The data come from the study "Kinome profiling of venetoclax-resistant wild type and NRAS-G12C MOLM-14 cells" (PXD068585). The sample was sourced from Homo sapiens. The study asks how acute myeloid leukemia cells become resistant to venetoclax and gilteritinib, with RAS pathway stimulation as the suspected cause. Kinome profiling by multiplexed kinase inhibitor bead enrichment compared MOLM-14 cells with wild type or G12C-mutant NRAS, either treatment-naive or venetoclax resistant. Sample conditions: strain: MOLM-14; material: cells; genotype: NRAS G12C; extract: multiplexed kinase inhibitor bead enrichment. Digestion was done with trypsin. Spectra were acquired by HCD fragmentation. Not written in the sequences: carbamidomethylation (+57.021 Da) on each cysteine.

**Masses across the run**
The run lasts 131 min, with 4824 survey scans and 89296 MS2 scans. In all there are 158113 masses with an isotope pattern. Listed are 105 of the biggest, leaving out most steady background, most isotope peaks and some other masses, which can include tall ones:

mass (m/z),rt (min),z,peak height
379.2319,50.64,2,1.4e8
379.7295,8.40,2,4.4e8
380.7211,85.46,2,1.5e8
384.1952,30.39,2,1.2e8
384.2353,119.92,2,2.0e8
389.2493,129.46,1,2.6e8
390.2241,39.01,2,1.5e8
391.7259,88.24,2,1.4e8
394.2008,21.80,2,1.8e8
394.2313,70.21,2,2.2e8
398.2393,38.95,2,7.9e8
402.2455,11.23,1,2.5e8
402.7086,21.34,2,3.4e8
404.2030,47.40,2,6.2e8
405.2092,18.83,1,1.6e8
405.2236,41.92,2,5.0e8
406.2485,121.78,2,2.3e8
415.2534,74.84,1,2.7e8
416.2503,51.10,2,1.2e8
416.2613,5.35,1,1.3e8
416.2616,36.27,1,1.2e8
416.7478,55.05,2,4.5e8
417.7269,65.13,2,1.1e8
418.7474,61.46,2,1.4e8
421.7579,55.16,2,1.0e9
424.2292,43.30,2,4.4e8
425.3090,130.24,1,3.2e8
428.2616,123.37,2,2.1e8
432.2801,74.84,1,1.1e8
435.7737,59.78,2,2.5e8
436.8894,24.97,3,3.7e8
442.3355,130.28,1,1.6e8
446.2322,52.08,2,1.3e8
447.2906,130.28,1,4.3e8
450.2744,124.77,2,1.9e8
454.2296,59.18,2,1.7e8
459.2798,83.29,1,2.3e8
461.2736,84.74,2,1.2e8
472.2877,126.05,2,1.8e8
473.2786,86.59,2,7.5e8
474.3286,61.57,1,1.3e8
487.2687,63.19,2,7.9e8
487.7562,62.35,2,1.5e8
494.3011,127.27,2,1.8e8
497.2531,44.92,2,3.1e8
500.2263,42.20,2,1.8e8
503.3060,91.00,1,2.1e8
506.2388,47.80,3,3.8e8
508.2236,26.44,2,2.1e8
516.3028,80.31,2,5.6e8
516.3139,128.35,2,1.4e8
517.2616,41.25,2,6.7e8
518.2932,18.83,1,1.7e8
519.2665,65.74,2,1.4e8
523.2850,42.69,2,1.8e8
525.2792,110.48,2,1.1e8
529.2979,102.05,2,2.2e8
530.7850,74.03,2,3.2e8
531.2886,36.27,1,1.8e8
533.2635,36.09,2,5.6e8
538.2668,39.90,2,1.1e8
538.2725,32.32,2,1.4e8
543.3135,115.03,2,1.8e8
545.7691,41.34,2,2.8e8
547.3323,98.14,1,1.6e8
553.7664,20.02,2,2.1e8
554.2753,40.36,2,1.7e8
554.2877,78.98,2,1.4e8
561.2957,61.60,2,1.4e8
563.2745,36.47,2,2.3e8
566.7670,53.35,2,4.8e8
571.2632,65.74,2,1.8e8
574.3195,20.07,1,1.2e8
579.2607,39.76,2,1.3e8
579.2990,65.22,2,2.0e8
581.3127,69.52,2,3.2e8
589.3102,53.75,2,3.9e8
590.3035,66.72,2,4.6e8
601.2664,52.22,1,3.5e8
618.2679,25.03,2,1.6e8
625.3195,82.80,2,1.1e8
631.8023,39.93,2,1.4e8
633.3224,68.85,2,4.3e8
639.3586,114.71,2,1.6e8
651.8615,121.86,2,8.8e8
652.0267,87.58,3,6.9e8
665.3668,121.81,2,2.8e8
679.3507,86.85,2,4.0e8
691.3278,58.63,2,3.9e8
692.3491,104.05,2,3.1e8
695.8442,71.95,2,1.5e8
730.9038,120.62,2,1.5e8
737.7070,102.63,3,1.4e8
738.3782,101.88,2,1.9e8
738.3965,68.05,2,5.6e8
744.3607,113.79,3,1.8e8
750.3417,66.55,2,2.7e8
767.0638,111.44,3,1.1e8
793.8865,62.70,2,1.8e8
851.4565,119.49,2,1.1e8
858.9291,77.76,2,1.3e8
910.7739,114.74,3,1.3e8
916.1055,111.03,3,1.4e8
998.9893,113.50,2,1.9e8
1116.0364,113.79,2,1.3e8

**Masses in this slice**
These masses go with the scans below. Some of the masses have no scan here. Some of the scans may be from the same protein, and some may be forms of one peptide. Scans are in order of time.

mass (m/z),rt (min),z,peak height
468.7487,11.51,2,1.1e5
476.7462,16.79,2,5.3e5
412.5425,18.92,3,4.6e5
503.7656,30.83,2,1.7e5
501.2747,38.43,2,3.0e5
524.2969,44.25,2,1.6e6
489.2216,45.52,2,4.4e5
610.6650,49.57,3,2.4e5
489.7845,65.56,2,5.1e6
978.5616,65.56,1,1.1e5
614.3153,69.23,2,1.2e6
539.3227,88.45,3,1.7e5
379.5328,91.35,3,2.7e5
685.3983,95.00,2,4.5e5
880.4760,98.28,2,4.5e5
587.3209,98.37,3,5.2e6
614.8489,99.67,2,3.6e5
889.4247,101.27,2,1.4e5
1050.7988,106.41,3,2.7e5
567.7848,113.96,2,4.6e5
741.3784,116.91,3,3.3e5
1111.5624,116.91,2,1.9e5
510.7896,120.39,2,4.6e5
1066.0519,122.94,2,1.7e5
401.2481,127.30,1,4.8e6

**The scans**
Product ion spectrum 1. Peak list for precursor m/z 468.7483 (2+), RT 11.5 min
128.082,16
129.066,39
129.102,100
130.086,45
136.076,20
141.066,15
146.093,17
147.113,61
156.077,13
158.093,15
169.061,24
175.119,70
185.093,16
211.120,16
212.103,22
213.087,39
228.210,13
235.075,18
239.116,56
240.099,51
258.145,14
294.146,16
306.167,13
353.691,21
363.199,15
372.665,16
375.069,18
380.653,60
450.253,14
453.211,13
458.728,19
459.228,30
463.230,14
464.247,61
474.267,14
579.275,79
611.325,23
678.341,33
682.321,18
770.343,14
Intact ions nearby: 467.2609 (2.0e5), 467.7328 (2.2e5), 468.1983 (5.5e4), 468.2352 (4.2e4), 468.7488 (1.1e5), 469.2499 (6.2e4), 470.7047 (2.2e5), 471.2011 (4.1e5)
Suggested sequence: (+26.02)-EGIHAQQK
Assignment confidence: 60%
From: Alpha-S1-casein (CSN1S1, P02662, Bos taurus), a common contaminant, if the peptide is right
Peak assignments:
| m/z | ion |
|---|---|
| 129.10 | y1-18 |
| 130.09 | y1-17 |
| 147.11 | y1 |
| 185.09 | a2 |
| 213.09 | b2 |
| 258.15 | y2-17 |
| 306.17 | y5^2+ |
| 463.23 | b4 |
| 474.27 | y4 |
| 611.33 | y5 |

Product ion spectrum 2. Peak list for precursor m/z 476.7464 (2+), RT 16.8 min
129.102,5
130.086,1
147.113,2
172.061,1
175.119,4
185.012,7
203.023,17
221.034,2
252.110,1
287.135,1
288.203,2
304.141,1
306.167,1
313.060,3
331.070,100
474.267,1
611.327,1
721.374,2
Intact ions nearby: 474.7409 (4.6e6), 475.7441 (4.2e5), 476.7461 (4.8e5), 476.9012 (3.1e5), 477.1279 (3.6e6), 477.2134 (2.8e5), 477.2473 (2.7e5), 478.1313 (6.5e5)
Suggested sequence: (+42.01)-EGIHAQQK
Assignment confidence: 35%
From: Alpha-S1-casein (CSN1S1, P02662, Bos taurus), a common contaminant, if the peptide is right
Peak assignments:
| m/z | ion |
|---|---|
| 129.10 | y1-18 |
| 130.09 | y1-17 |
| 147.11 | y1 |
| 172.06 | b1 |
| 306.17 | y5^2+ |
| 474.27 | y4 |
| 611.33 | y5 |

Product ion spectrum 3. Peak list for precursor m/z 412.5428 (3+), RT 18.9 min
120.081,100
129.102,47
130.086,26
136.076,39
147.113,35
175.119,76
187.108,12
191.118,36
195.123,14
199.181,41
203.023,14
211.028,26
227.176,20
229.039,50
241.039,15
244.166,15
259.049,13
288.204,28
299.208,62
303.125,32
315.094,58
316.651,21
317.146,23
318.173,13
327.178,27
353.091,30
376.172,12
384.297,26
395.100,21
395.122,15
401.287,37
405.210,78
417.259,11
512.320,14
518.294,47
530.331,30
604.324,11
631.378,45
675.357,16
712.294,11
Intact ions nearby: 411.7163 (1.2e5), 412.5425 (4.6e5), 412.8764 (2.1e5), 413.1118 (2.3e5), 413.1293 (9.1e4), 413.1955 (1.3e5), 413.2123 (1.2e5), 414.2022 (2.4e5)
Suggested sequence: THHNDTELIR
Assignment confidence: 99%
From: GMP synthase [glutamine-hydrolyzing] (GMPS, P49915)
Peak assignments:
| m/z | ion |
|---|---|
| 175.12 | y1 |
| 288.20 | y2 |
| 303.13 | b5^2+ |
| 376.17 | b3 |
| 401.29 | y3 |
| 512.32 | y4-18 |
| 530.33 | y4 |
| 631.38 | y5 |

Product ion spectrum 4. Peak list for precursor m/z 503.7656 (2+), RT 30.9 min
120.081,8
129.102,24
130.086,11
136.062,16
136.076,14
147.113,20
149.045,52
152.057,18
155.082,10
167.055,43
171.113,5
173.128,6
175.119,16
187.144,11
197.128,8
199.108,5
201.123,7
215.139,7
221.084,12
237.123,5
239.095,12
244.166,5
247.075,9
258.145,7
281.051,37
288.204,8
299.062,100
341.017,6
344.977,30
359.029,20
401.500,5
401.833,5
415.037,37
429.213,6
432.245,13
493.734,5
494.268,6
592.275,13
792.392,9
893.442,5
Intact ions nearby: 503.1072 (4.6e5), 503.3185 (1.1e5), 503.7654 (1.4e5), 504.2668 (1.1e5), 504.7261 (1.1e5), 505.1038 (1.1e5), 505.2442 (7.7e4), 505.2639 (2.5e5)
Suggested sequence: LTTVCPTSK
Assignment confidence: 99%
From: Proto-oncogene tyrosine-protein kinase Src (SRC, P12931)
Peak assignments:
| m/z | ion |
|---|---|
| 129.10 | y1-18 |
| 130.09 | y1-17 |
| 147.11 | y1 |
| 187.14 | a2 |
| 197.13 | b2-18 |
| 215.14 | b2 |
| 432.25 | y4 |
| 592.28 | y5 |
| 792.39 | y7 |
| 893.44 | y8 |

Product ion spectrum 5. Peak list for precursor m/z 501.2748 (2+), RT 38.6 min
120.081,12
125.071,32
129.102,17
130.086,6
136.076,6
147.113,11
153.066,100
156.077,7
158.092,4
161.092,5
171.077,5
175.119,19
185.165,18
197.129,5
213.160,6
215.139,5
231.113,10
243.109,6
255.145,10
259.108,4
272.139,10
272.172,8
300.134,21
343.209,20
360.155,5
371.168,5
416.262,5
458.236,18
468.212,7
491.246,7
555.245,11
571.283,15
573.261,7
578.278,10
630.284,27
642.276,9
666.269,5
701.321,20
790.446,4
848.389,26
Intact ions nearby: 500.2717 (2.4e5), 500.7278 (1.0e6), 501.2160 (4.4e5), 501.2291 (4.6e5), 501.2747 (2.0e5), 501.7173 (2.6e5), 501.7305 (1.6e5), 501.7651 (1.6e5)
Suggested sequence: NAGETLLQR
Assignment confidence: 30%
Lower-ranked matches: TLKPEEQR isolated at M+1 (prob. 5%)
Another sequence also explains some of the peaks.
From: BCL-6 corepressor-like protein 1 (BCORL1, Q5H9F3) (or a close relative), if the peptide is right
Peak assignments (first sequence):
| m/z | ion |
|---|---|
| 158.09 | a2 |
| 175.12 | y1 |
| 243.11 | b3 |
| 416.26 | y3 |

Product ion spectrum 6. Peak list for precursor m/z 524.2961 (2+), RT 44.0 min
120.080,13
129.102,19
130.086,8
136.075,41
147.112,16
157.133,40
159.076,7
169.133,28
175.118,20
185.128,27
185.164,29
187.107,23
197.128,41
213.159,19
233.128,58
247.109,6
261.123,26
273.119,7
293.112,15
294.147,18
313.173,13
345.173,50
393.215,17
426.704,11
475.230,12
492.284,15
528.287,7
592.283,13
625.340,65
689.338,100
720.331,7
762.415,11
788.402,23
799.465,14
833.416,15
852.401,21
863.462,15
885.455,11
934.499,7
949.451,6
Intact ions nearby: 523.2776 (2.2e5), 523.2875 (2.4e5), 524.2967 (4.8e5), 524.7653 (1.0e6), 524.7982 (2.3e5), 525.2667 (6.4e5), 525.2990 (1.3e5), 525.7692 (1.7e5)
Suggested sequence: LATGNVVVM(+15.99)K
Assignment confidence: 99%
From: Aldehyde dehydrogenase, mitochondrial (ALDH2, P05091)
Peak assignments:
| m/z | ion |
|---|---|
| 129.10 | y1-18 |
| 130.09 | y1-17 |
| 147.11 | y1 |
| 157.13 | a2 |
| 185.13 | b2 |
| 294.15 | y2 |
| 393.22 | y3 |
| 492.28 | y4 |
| 762.42 | y7 |
| 799.47 | y8-64 |
| 863.46 | y8 |
| 934.50 | y9 |

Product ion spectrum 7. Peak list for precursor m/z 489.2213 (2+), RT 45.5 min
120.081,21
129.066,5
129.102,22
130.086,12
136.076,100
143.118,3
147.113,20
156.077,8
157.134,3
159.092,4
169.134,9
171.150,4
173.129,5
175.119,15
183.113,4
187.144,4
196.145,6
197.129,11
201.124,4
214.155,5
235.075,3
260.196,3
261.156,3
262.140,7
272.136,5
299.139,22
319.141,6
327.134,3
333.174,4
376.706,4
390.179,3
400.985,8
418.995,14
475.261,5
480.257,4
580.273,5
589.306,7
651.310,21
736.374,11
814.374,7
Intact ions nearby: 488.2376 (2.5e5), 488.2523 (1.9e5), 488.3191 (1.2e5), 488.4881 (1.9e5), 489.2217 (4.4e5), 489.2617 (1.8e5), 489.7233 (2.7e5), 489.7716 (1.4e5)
Suggested sequence: YYAGW(+3.99)ADK
Assignment confidence: 90%
From: Aldehyde dehydrogenase, mitochondrial (ALDH2, P05091) (or a close relative)
Peak assignments:
| m/z | ion |
|---|---|
| 129.07 | internal-AG |
| 129.10 | y1-18 |
| 130.09 | y1-17 |
| 136.08 | immonium Y |
| 147.11 | y1 |
| 159.09 | immonium W |
| 262.14 | y2 |
| 299.14 | a2 |
| 319.14 | internal-AGW(+3.99) |
| 327.13 | b2 |
| 333.17 | y3 |
| 390.18 | internal-AGW(+3.99)A |
| 580.27 | y5 |
| 651.31 | y6 |
| 814.37 | y7 |

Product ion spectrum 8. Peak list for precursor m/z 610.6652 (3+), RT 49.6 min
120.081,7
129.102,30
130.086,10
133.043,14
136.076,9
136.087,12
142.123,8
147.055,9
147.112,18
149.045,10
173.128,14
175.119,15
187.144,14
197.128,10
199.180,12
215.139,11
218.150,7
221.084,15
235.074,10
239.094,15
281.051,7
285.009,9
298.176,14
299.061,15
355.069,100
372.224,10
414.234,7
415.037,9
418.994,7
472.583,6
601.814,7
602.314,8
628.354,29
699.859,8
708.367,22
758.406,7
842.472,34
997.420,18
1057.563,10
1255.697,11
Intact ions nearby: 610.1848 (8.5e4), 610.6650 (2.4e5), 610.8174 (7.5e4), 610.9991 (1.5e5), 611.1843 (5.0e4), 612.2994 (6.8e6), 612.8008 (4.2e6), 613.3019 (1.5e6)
Against scan 4, the neutral mass is about 823.46 Da heavier. The peaks in common include scan 4's b2 and y1. Shifted by that mass: that scan's y4 to 1255.70 (y12 here).
Suggested sequence: LTTVCPTSKPQTQGLAK
Assignment confidence: 90%
From: Proto-oncogene tyrosine-protein kinase Src (SRC, P12931)
Peak assignments:
| m/z | ion |
|---|---|
| 129.10 | y1-18 |
| 130.09 | y1-17 |
| 133.04 | immonium C(cam) |
| 147.11 | y1 |
| 187.14 | a2 |
| 197.13 | b2-18 |
| 215.14 | b2 |
| 218.15 | y2 |
| 298.18 | b3-18 |
| 414.23 | internal-PTSK |
| 628.35 | y12^2+ |
| 699.86 | y13-17^2+ |
| 708.37 | y13^2+ |
| 842.47 | y8 |
| 1255.70 | y12 |

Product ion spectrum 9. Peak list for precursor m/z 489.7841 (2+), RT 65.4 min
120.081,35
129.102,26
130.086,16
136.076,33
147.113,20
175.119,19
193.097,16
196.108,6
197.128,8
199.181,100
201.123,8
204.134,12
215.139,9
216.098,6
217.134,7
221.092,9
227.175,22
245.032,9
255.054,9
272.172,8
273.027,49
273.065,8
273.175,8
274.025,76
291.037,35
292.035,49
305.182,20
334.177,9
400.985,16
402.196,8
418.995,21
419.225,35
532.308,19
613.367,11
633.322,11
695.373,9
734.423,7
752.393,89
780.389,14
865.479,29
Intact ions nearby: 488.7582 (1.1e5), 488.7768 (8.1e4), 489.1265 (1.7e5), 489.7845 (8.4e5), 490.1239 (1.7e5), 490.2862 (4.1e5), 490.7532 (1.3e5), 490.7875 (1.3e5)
Suggested sequence: ILGYINTGK
Assignment confidence: 99%
From: Aldehyde dehydrogenase, mitochondrial (ALDH2, P05091)
Peak assignments:
| m/z | ion |
|---|---|
| 129.10 | y1-18 |
| 130.09 | y1-17 |
| 136.08 | immonium Y |
| 147.11 | y1 |
| 193.10 | internal-GY-28 |
| 199.18 | a2 |
| 204.13 | y2 |
| 216.10 | internal-NT |
| 221.09 | internal-GY |
| 227.18 | b2 |
| 305.18 | y3 |
| 334.18 | internal-LGY |
| 402.20 | y4-17 |
| 419.23 | y4 |
| 532.31 | y5 |
| 695.37 | y6 |
| 752.39 | y7 |
| 865.48 | y8 |

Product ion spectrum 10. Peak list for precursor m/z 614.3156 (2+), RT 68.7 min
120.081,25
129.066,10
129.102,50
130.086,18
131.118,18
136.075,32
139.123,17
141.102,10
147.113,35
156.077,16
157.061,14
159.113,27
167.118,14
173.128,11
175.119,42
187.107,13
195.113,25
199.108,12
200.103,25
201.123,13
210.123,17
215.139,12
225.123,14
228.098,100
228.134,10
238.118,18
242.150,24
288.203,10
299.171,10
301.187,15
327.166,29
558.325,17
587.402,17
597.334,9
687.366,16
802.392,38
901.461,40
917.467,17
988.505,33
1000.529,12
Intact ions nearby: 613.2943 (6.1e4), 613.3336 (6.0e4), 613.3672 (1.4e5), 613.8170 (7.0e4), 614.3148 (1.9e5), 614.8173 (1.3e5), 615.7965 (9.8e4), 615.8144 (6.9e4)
Suggested sequence: (+42.01)-GGAVVDEGPTGVK
Assignment confidence: 99%
From: Monocarboxylate transporter 4 (SLC16A3, O15427)
Peak assignments:
| m/z | ion |
|---|---|
| 129.07 | a2 |
| 129.10 | y1-18 |
| 130.09 | y1-17 |
| 147.11 | y1 |
| 157.06 | b2 |
| 199.11 | internal-PT |
| 200.10 | a3 |
| 228.10 | b3 |
| 228.13 | internal-GAV |
| 299.17 | a4 |
| 327.17 | b4 |
| 558.33 | y6 |
| 687.37 | y7 |
| 802.39 | y8 |
| 901.46 | y9 |
| 1000.53 | y10 |

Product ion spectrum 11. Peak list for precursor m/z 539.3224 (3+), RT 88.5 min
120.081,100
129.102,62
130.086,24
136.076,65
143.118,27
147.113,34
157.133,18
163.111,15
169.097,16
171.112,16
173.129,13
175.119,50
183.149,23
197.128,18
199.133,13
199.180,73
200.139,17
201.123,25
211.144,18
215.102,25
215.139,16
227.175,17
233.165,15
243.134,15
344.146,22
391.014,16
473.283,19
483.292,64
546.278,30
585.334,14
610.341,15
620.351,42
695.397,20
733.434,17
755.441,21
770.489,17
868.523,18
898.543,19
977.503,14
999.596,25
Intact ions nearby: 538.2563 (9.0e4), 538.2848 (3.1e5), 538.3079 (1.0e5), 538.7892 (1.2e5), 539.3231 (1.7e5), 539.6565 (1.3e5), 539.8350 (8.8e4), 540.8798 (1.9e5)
Suggested sequence: LIGLGYTQTLRPGVK
Assignment confidence: 90%
From: Non-selective voltage-gated ion channel VDAC3 (VDAC3, Q9Y277)
Peak assignments:
| m/z | ion |
|---|---|
| 129.10 | y1-18 |
| 130.09 | y1-17 |
| 136.08 | immonium Y |
| 147.11 | y1 |
| 199.18 | a2 |
| 227.18 | b2 |
| 610.34 | y11^2+ |
| 695.40 | y13^2+ |
| 770.49 | y7 |
| 898.54 | y8 |
| 999.60 | y9 |

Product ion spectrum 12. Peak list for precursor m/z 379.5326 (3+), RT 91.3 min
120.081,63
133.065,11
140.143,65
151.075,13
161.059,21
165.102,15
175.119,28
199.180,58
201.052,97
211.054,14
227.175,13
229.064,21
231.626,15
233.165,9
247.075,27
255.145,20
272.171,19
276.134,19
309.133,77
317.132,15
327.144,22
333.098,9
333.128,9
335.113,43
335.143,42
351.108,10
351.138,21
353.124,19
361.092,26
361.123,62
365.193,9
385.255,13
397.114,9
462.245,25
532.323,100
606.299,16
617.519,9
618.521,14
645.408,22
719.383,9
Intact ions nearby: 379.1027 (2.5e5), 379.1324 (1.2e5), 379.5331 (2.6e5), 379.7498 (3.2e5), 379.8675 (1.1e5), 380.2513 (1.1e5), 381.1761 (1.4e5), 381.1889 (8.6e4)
Suggested sequence: AAFQLGSPW(+3.99)R
Assignment confidence: 40%
From: Aldehyde dehydrogenase, mitochondrial (ALDH2, P05091), if the peptide is right
Peak assignments:
| m/z | ion |
|---|---|
| 120.08 | immonium F |
| 175.12 | y1 |
| 231.63 | y3^2+ |
| 365.19 | y2 |
| 462.25 | y3 |
| 606.30 | y5 |
| 719.38 | y6 |

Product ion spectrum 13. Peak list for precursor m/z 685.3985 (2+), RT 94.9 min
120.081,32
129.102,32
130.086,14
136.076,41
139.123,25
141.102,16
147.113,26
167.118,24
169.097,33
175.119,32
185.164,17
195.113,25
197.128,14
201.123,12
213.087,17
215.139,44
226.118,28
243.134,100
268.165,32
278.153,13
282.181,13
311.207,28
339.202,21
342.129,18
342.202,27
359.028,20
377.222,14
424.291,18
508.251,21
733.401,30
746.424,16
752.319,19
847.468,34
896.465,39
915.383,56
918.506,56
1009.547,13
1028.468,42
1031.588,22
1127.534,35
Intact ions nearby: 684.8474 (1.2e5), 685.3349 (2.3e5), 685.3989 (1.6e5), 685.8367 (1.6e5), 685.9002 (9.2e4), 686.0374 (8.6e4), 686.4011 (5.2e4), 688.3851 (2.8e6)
Suggested sequence: LGPALATGNVVVMK
Assignment confidence: 99%
From: Aldehyde dehydrogenase, mitochondrial (ALDH2, P05091)
Peak assignments:
| m/z | ion |
|---|---|
| 129.10 | y1-18 |
| 130.09 | y1-17 |
| 147.11 | y1 |
| 226.12 | internal-GPA |
| 268.17 | b3 |
| 278.15 | y2 |
| 282.18 | internal-PAL |
| 311.21 | a4 |
| 339.20 | b4 |
| 377.22 | y3 |
| 746.42 | y7 |
| 847.47 | y8 |
| 918.51 | y9 |
| 1031.59 | y10 |

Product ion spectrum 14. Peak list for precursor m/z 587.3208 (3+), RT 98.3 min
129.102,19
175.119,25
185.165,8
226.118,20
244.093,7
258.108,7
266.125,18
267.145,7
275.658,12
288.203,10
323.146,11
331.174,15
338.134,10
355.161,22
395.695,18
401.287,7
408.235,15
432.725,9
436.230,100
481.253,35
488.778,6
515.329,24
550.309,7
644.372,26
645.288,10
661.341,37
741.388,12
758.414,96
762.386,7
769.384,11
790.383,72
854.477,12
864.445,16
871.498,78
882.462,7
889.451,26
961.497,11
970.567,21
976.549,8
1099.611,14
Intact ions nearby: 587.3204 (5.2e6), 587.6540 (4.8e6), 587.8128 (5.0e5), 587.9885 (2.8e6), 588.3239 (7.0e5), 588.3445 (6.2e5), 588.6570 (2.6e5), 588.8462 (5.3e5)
Suggested sequence: HQGLPQEVLNENLLR
Assignment confidence: 99%
From: Alpha-S1-casein (CSN1S1, P02662, Bos taurus), a common contaminant
Peak assignments:
| m/z | ion |
|---|---|
| 175.12 | y1 |
| 226.12 | internal-PQ |
| 244.09 | internal-NE |
| 258.11 | internal-QE |
| 266.13 | b2 |
| 267.15 | b5^2+ |
| 288.20 | y2 |
| 323.15 | b3 |
| 331.17 | b6^2+ |
| 355.16 | internal-PQE |
| 395.70 | b7^2+ |
| 401.29 | y3 |
| 408.24 | a4 |
| 436.23 | b4 |
| 515.33 | y4 |
| 550.31 | y9^2+ |
| 644.37 | y5 |
| 661.34 | b6 |
| 741.39 | y6-17 |
| 758.41 | y6 |
| 762.39 | a7 |
| 790.38 | b7 |
| 854.48 | y7-17 |
| 871.50 | y7 |
| 889.45 | b8 |
| 970.57 | y8 |
| 1099.61 | y9 |

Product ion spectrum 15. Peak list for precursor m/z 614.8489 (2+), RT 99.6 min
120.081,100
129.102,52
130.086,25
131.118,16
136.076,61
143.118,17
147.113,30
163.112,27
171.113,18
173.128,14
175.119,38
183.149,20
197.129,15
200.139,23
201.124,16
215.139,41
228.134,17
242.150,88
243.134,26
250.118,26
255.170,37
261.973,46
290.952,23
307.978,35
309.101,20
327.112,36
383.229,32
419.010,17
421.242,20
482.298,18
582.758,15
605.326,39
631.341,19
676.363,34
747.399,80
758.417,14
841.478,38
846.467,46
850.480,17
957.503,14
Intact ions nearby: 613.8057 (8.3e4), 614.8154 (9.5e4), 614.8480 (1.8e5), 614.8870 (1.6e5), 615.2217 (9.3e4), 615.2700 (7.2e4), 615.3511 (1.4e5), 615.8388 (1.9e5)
Suggested sequence: (+42.01)-VIQVAAGSSNLK
Assignment confidence: 85%
From: Aldehyde dehydrogenase, mitochondrial (ALDH2, P05091)
Peak assignments:
| m/z | ion |
|---|---|
| 129.10 | y1-18 |
| 130.09 | y1-17 |
| 147.11 | y1 |
| 242.15 | internal-VAA |
| 255.17 | b2 |
| 383.23 | b3 |
| 482.30 | b4 |
| 605.33 | y6 |
| 676.36 | y7 |
| 747.40 | y8 |
| 846.47 | y9 |
| 957.50 | y10-17 |

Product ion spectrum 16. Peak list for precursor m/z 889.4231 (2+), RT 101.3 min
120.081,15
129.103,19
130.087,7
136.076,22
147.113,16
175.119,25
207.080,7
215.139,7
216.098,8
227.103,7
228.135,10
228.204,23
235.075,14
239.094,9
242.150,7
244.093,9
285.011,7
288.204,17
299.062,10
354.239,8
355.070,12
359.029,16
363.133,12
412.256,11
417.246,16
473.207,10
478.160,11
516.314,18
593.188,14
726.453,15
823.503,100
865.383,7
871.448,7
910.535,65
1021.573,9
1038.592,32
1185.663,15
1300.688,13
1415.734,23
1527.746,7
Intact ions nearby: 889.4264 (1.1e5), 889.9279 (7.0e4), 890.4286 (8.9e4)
Suggested sequence: M(+15.99)SQDDFQSPPIVELR
Assignment confidence: 99%
From: Engulfment and cell motility protein 2 (ELMO2, Q96JJ3)
Peak assignments:
| m/z | ion |
|---|---|
| 120.08 | immonium F |
| 175.12 | y1 |
| 207.08 | a2 |
| 216.10 | internal-SQ |
| 235.08 | b2 |
| 244.09 | internal-QD |
| 288.20 | y2 |
| 363.13 | b3 |
| 412.26 | y7^2+ |
| 417.25 | y3 |
| 478.16 | b4 |
| 516.31 | y4 |
| 593.19 | b5 |
| 726.45 | y6 |
| 823.50 | y7 |
| 910.54 | y8 |
| 1021.57 | y9-17 |
| 1038.59 | y9 |
| 1185.66 | y10 |
| 1300.69 | y11 |

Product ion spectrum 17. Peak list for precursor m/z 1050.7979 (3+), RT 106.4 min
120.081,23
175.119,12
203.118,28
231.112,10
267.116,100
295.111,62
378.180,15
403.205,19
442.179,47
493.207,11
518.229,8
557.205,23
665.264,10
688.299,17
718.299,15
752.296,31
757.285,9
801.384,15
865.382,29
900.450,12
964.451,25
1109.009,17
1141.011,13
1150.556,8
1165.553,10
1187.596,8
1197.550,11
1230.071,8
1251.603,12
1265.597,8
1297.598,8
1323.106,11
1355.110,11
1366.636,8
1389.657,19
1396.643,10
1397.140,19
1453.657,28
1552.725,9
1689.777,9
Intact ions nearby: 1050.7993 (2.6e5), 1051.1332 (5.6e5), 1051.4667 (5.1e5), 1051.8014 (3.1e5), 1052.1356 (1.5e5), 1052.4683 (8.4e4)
Suggested sequence: no confident match

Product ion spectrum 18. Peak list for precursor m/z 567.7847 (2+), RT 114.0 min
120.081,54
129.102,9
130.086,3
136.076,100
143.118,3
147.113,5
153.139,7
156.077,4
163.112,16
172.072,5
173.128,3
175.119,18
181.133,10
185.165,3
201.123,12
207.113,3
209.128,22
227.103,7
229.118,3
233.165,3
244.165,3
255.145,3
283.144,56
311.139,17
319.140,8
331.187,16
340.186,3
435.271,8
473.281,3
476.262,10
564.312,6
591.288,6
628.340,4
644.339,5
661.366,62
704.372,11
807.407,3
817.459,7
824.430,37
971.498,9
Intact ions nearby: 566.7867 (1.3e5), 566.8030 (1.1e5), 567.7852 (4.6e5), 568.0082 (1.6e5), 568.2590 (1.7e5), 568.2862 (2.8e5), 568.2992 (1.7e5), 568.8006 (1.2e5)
Suggested sequence: YFYPELFR
Assignment confidence: 99%
From: Alpha-S1-casein (CSN1S1, P02662, Bos taurus), a common contaminant
Peak assignments:
| m/z | ion |
|---|---|
| 120.08 | immonium F |
| 136.08 | immonium Y |
| 175.12 | y1 |
| 227.10 | internal-PE |
| 283.14 | a2 |
| 311.14 | b2 |
| 331.19 | y5^2+ |
| 340.19 | internal-PEL |
| 435.27 | y3 |
| 564.31 | y4 |
| 644.34 | y5-17 |
| 661.37 | y5 |
| 807.41 | y6-17 |
| 824.43 | y6 |
| 971.50 | y7 |

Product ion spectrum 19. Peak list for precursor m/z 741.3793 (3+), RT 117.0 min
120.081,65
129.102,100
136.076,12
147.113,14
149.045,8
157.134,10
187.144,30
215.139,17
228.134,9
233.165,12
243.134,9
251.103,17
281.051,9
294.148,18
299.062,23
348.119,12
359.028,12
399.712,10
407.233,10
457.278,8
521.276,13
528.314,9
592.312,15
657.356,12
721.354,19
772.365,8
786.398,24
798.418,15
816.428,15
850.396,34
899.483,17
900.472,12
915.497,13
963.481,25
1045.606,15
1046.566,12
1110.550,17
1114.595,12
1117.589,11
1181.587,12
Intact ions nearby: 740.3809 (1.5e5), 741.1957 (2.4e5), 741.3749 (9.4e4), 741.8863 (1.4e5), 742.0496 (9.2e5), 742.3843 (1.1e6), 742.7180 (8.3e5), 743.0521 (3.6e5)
Suggested sequence: TLKPGTMSPEAFLQEAQVM(+15.99)K
Assignment confidence: 90%
From: Proto-oncogene tyrosine-protein kinase Src (SRC, P12931)
Peak assignments:
| m/z | ion |
|---|---|
| 120.08 | immonium F |
| 129.10 | y1-18 |
| 147.11 | y1 |
| 187.14 | a2 |
| 215.14 | b2 |
| 294.15 | y2 |
| 399.71 | b8-18^2+ |
| 457.28 | y4-64 |
| 521.28 | y4 |
| 528.31 | y5-64 |
| 592.31 | y5 |
| 657.36 | y6-64 |
| 721.35 | y6 |
| 798.42 | b8-18 |
| 816.43 | b8 |

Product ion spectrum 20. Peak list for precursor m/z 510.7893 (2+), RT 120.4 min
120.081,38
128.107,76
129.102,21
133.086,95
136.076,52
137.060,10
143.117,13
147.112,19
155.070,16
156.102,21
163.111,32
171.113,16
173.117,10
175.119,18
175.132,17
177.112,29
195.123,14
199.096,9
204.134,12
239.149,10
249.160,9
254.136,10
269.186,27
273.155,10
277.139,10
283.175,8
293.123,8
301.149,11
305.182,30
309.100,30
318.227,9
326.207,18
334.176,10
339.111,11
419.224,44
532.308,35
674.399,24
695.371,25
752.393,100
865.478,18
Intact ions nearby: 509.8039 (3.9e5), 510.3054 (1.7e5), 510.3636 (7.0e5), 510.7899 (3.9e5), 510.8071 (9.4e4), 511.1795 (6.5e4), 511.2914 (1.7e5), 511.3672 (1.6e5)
Relative to scan 9, the neutral mass is about 42.01 Da heavier. Recurring here: that scan's y1, y2, y3, y4, y5, y6, y7 and y8. Shifted by that mass: scan 9's b2 to 269.19.
Suggested sequence: (+42.01)-ILGYINTGK
Assignment confidence: 90%
From: Aldehyde dehydrogenase, mitochondrial (ALDH2, P05091)
Peak assignments:
| m/z | ion |
|---|---|
| 128.11 | a1 |
| 129.10 | y1-18 |
| 136.08 | immonium Y |
| 143.12 | internal-LG-28 |
| 147.11 | y1 |
| 156.10 | b1 |
| 171.11 | internal-LG |
| 204.13 | y2 |
| 269.19 | b2 |
| 305.18 | y3 |
| 326.21 | b3 |
| 334.18 | internal-LGY |
| 419.22 | y4 |
| 532.31 | y5 |
| 695.37 | y6 |
| 752.39 | y7 |
| 865.48 | y8 |

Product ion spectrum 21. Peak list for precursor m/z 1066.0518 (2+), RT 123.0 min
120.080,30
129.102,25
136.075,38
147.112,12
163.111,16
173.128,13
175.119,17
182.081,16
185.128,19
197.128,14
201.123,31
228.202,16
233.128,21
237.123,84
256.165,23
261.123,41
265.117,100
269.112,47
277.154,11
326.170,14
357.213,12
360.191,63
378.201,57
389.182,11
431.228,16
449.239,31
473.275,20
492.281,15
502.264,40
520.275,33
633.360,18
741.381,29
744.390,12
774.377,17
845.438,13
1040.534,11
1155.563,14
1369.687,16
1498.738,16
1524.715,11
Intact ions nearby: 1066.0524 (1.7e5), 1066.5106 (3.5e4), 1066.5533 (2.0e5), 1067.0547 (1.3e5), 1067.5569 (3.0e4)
Suggested sequence: TYLAALETLDNGKPYVISY
Assignment confidence: 99%
From: Aldehyde dehydrogenase, mitochondrial (ALDH2, P05091)
Peak assignments:
| m/z | ion |
|---|---|
| 136.08 | immonium Y |
| 173.13 | internal-IS-28 |
| 182.08 | y1 |
| 185.13 | internal-LA |
| 201.12 | internal-IS |
| 233.13 | internal-PY-28 |
| 237.12 | a2 |
| 256.17 | internal-LAA |
| 261.12 | internal-PY |
| 265.12 | b2 |
| 269.11 | y2 |
| 277.15 | internal-YL |
| 360.19 | b3-18 |
| 378.20 | b3 |
| 431.23 | b4-18 |
| 449.24 | b4 |
| 473.28 | internal-PYVI |
| 492.28 | a5 |
| 502.26 | b5-18 |
| 520.28 | b5 |
| 633.36 | b6 |
| 741.38 | y6 |
| 744.39 | b14^2+ |
| 845.44 | b8-18 |
| 1040.53 | y9 |
| 1155.56 | y10 |
| 1369.69 | y12 |
| 1498.74 | y13 |

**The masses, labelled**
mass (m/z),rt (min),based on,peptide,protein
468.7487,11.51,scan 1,(+26.02)-EGIHAQQK (uncertain),"CSN1S1 of Bos taurus, a contaminant, if the peptide is right"
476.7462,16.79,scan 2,(+42.01)-EGIHAQQK (only a guess),"CSN1S1 of Bos taurus, a contaminant, if the peptide is right"
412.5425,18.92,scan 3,THHNDTELIR,GMPS
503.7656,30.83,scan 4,LTTVCPTSK,SRC
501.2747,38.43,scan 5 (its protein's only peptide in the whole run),NAGETLLQR (only a guess),"BCORL1 (or a close relative), if the peptide is right (rests on one peptide)"
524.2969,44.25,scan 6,LATGNVVVM(+15.99)K,ALDH2
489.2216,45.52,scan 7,YYAGW(+3.99)ADK,ALDH2 (or a close relative)
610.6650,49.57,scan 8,LTTVCPTSKPQTQGLAK,SRC
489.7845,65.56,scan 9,ILGYINTGK,ALDH2
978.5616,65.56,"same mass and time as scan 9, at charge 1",ILGYINTGK,ALDH2
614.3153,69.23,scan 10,(+42.01)-GGAVVDEGPTGVK,SLC16A3
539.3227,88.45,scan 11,LIGLGYTQTLRPGVK,VDAC3
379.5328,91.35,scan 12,AAFQLGSPW(+3.99)R (only a guess),"ALDH2, if the peptide is right"
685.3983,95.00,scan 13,LGPALATGNVVVMK,ALDH2
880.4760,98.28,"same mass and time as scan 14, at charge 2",HQGLPQEVLNENLLR,"CSN1S1 of Bos taurus, a contaminant"
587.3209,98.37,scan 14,HQGLPQEVLNENLLR,"CSN1S1 of Bos taurus, a contaminant"
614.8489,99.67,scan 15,(+42.01)-VIQVAAGSSNLK,ALDH2
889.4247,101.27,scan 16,M(+15.99)SQDDFQSPPIVELR,ELMO2
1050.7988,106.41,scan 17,unlabelled,-
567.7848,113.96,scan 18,YFYPELFR,"CSN1S1 of Bos taurus, a contaminant"
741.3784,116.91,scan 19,TLKPGTMSPEAFLQEAQVM(+15.99)K,SRC
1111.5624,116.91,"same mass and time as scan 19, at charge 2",TLKPGTMSPEAFLQEAQVM(+15.99)K,SRC
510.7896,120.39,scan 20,(+42.01)-ILGYINTGK,ALDH2
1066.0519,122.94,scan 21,TYLAALETLDNGKPYVISY,ALDH2
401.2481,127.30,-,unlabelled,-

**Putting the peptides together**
- Scans 4, 8 and 19: 3 peptides of Proto-oncogene tyrosine-protein kinase Src (SRC, P12931). These scans cover residues 244-260 and 299-318 of its 536 residues.
- Scans 6, 7, 9, 13, 15, 20 and 21: 6 peptides of Aldehyde dehydrogenase, mitochondrial (ALDH2, P05091). These scans cover residues 117-135, 148-155, 196-209, 269-280 and 370-378 of its 517 residues. 1 of the peptides could also come from a close relative. Scan 12 may belong here too.
- Scans 14 and 18: 2 peptides of Alpha-S1-casein (CSN1S1, P02662, Bos taurus), a common contaminant. These scans cover residues 23-37 and 159-166 of its 214 residues. Scans 1 and 2 may belong here too.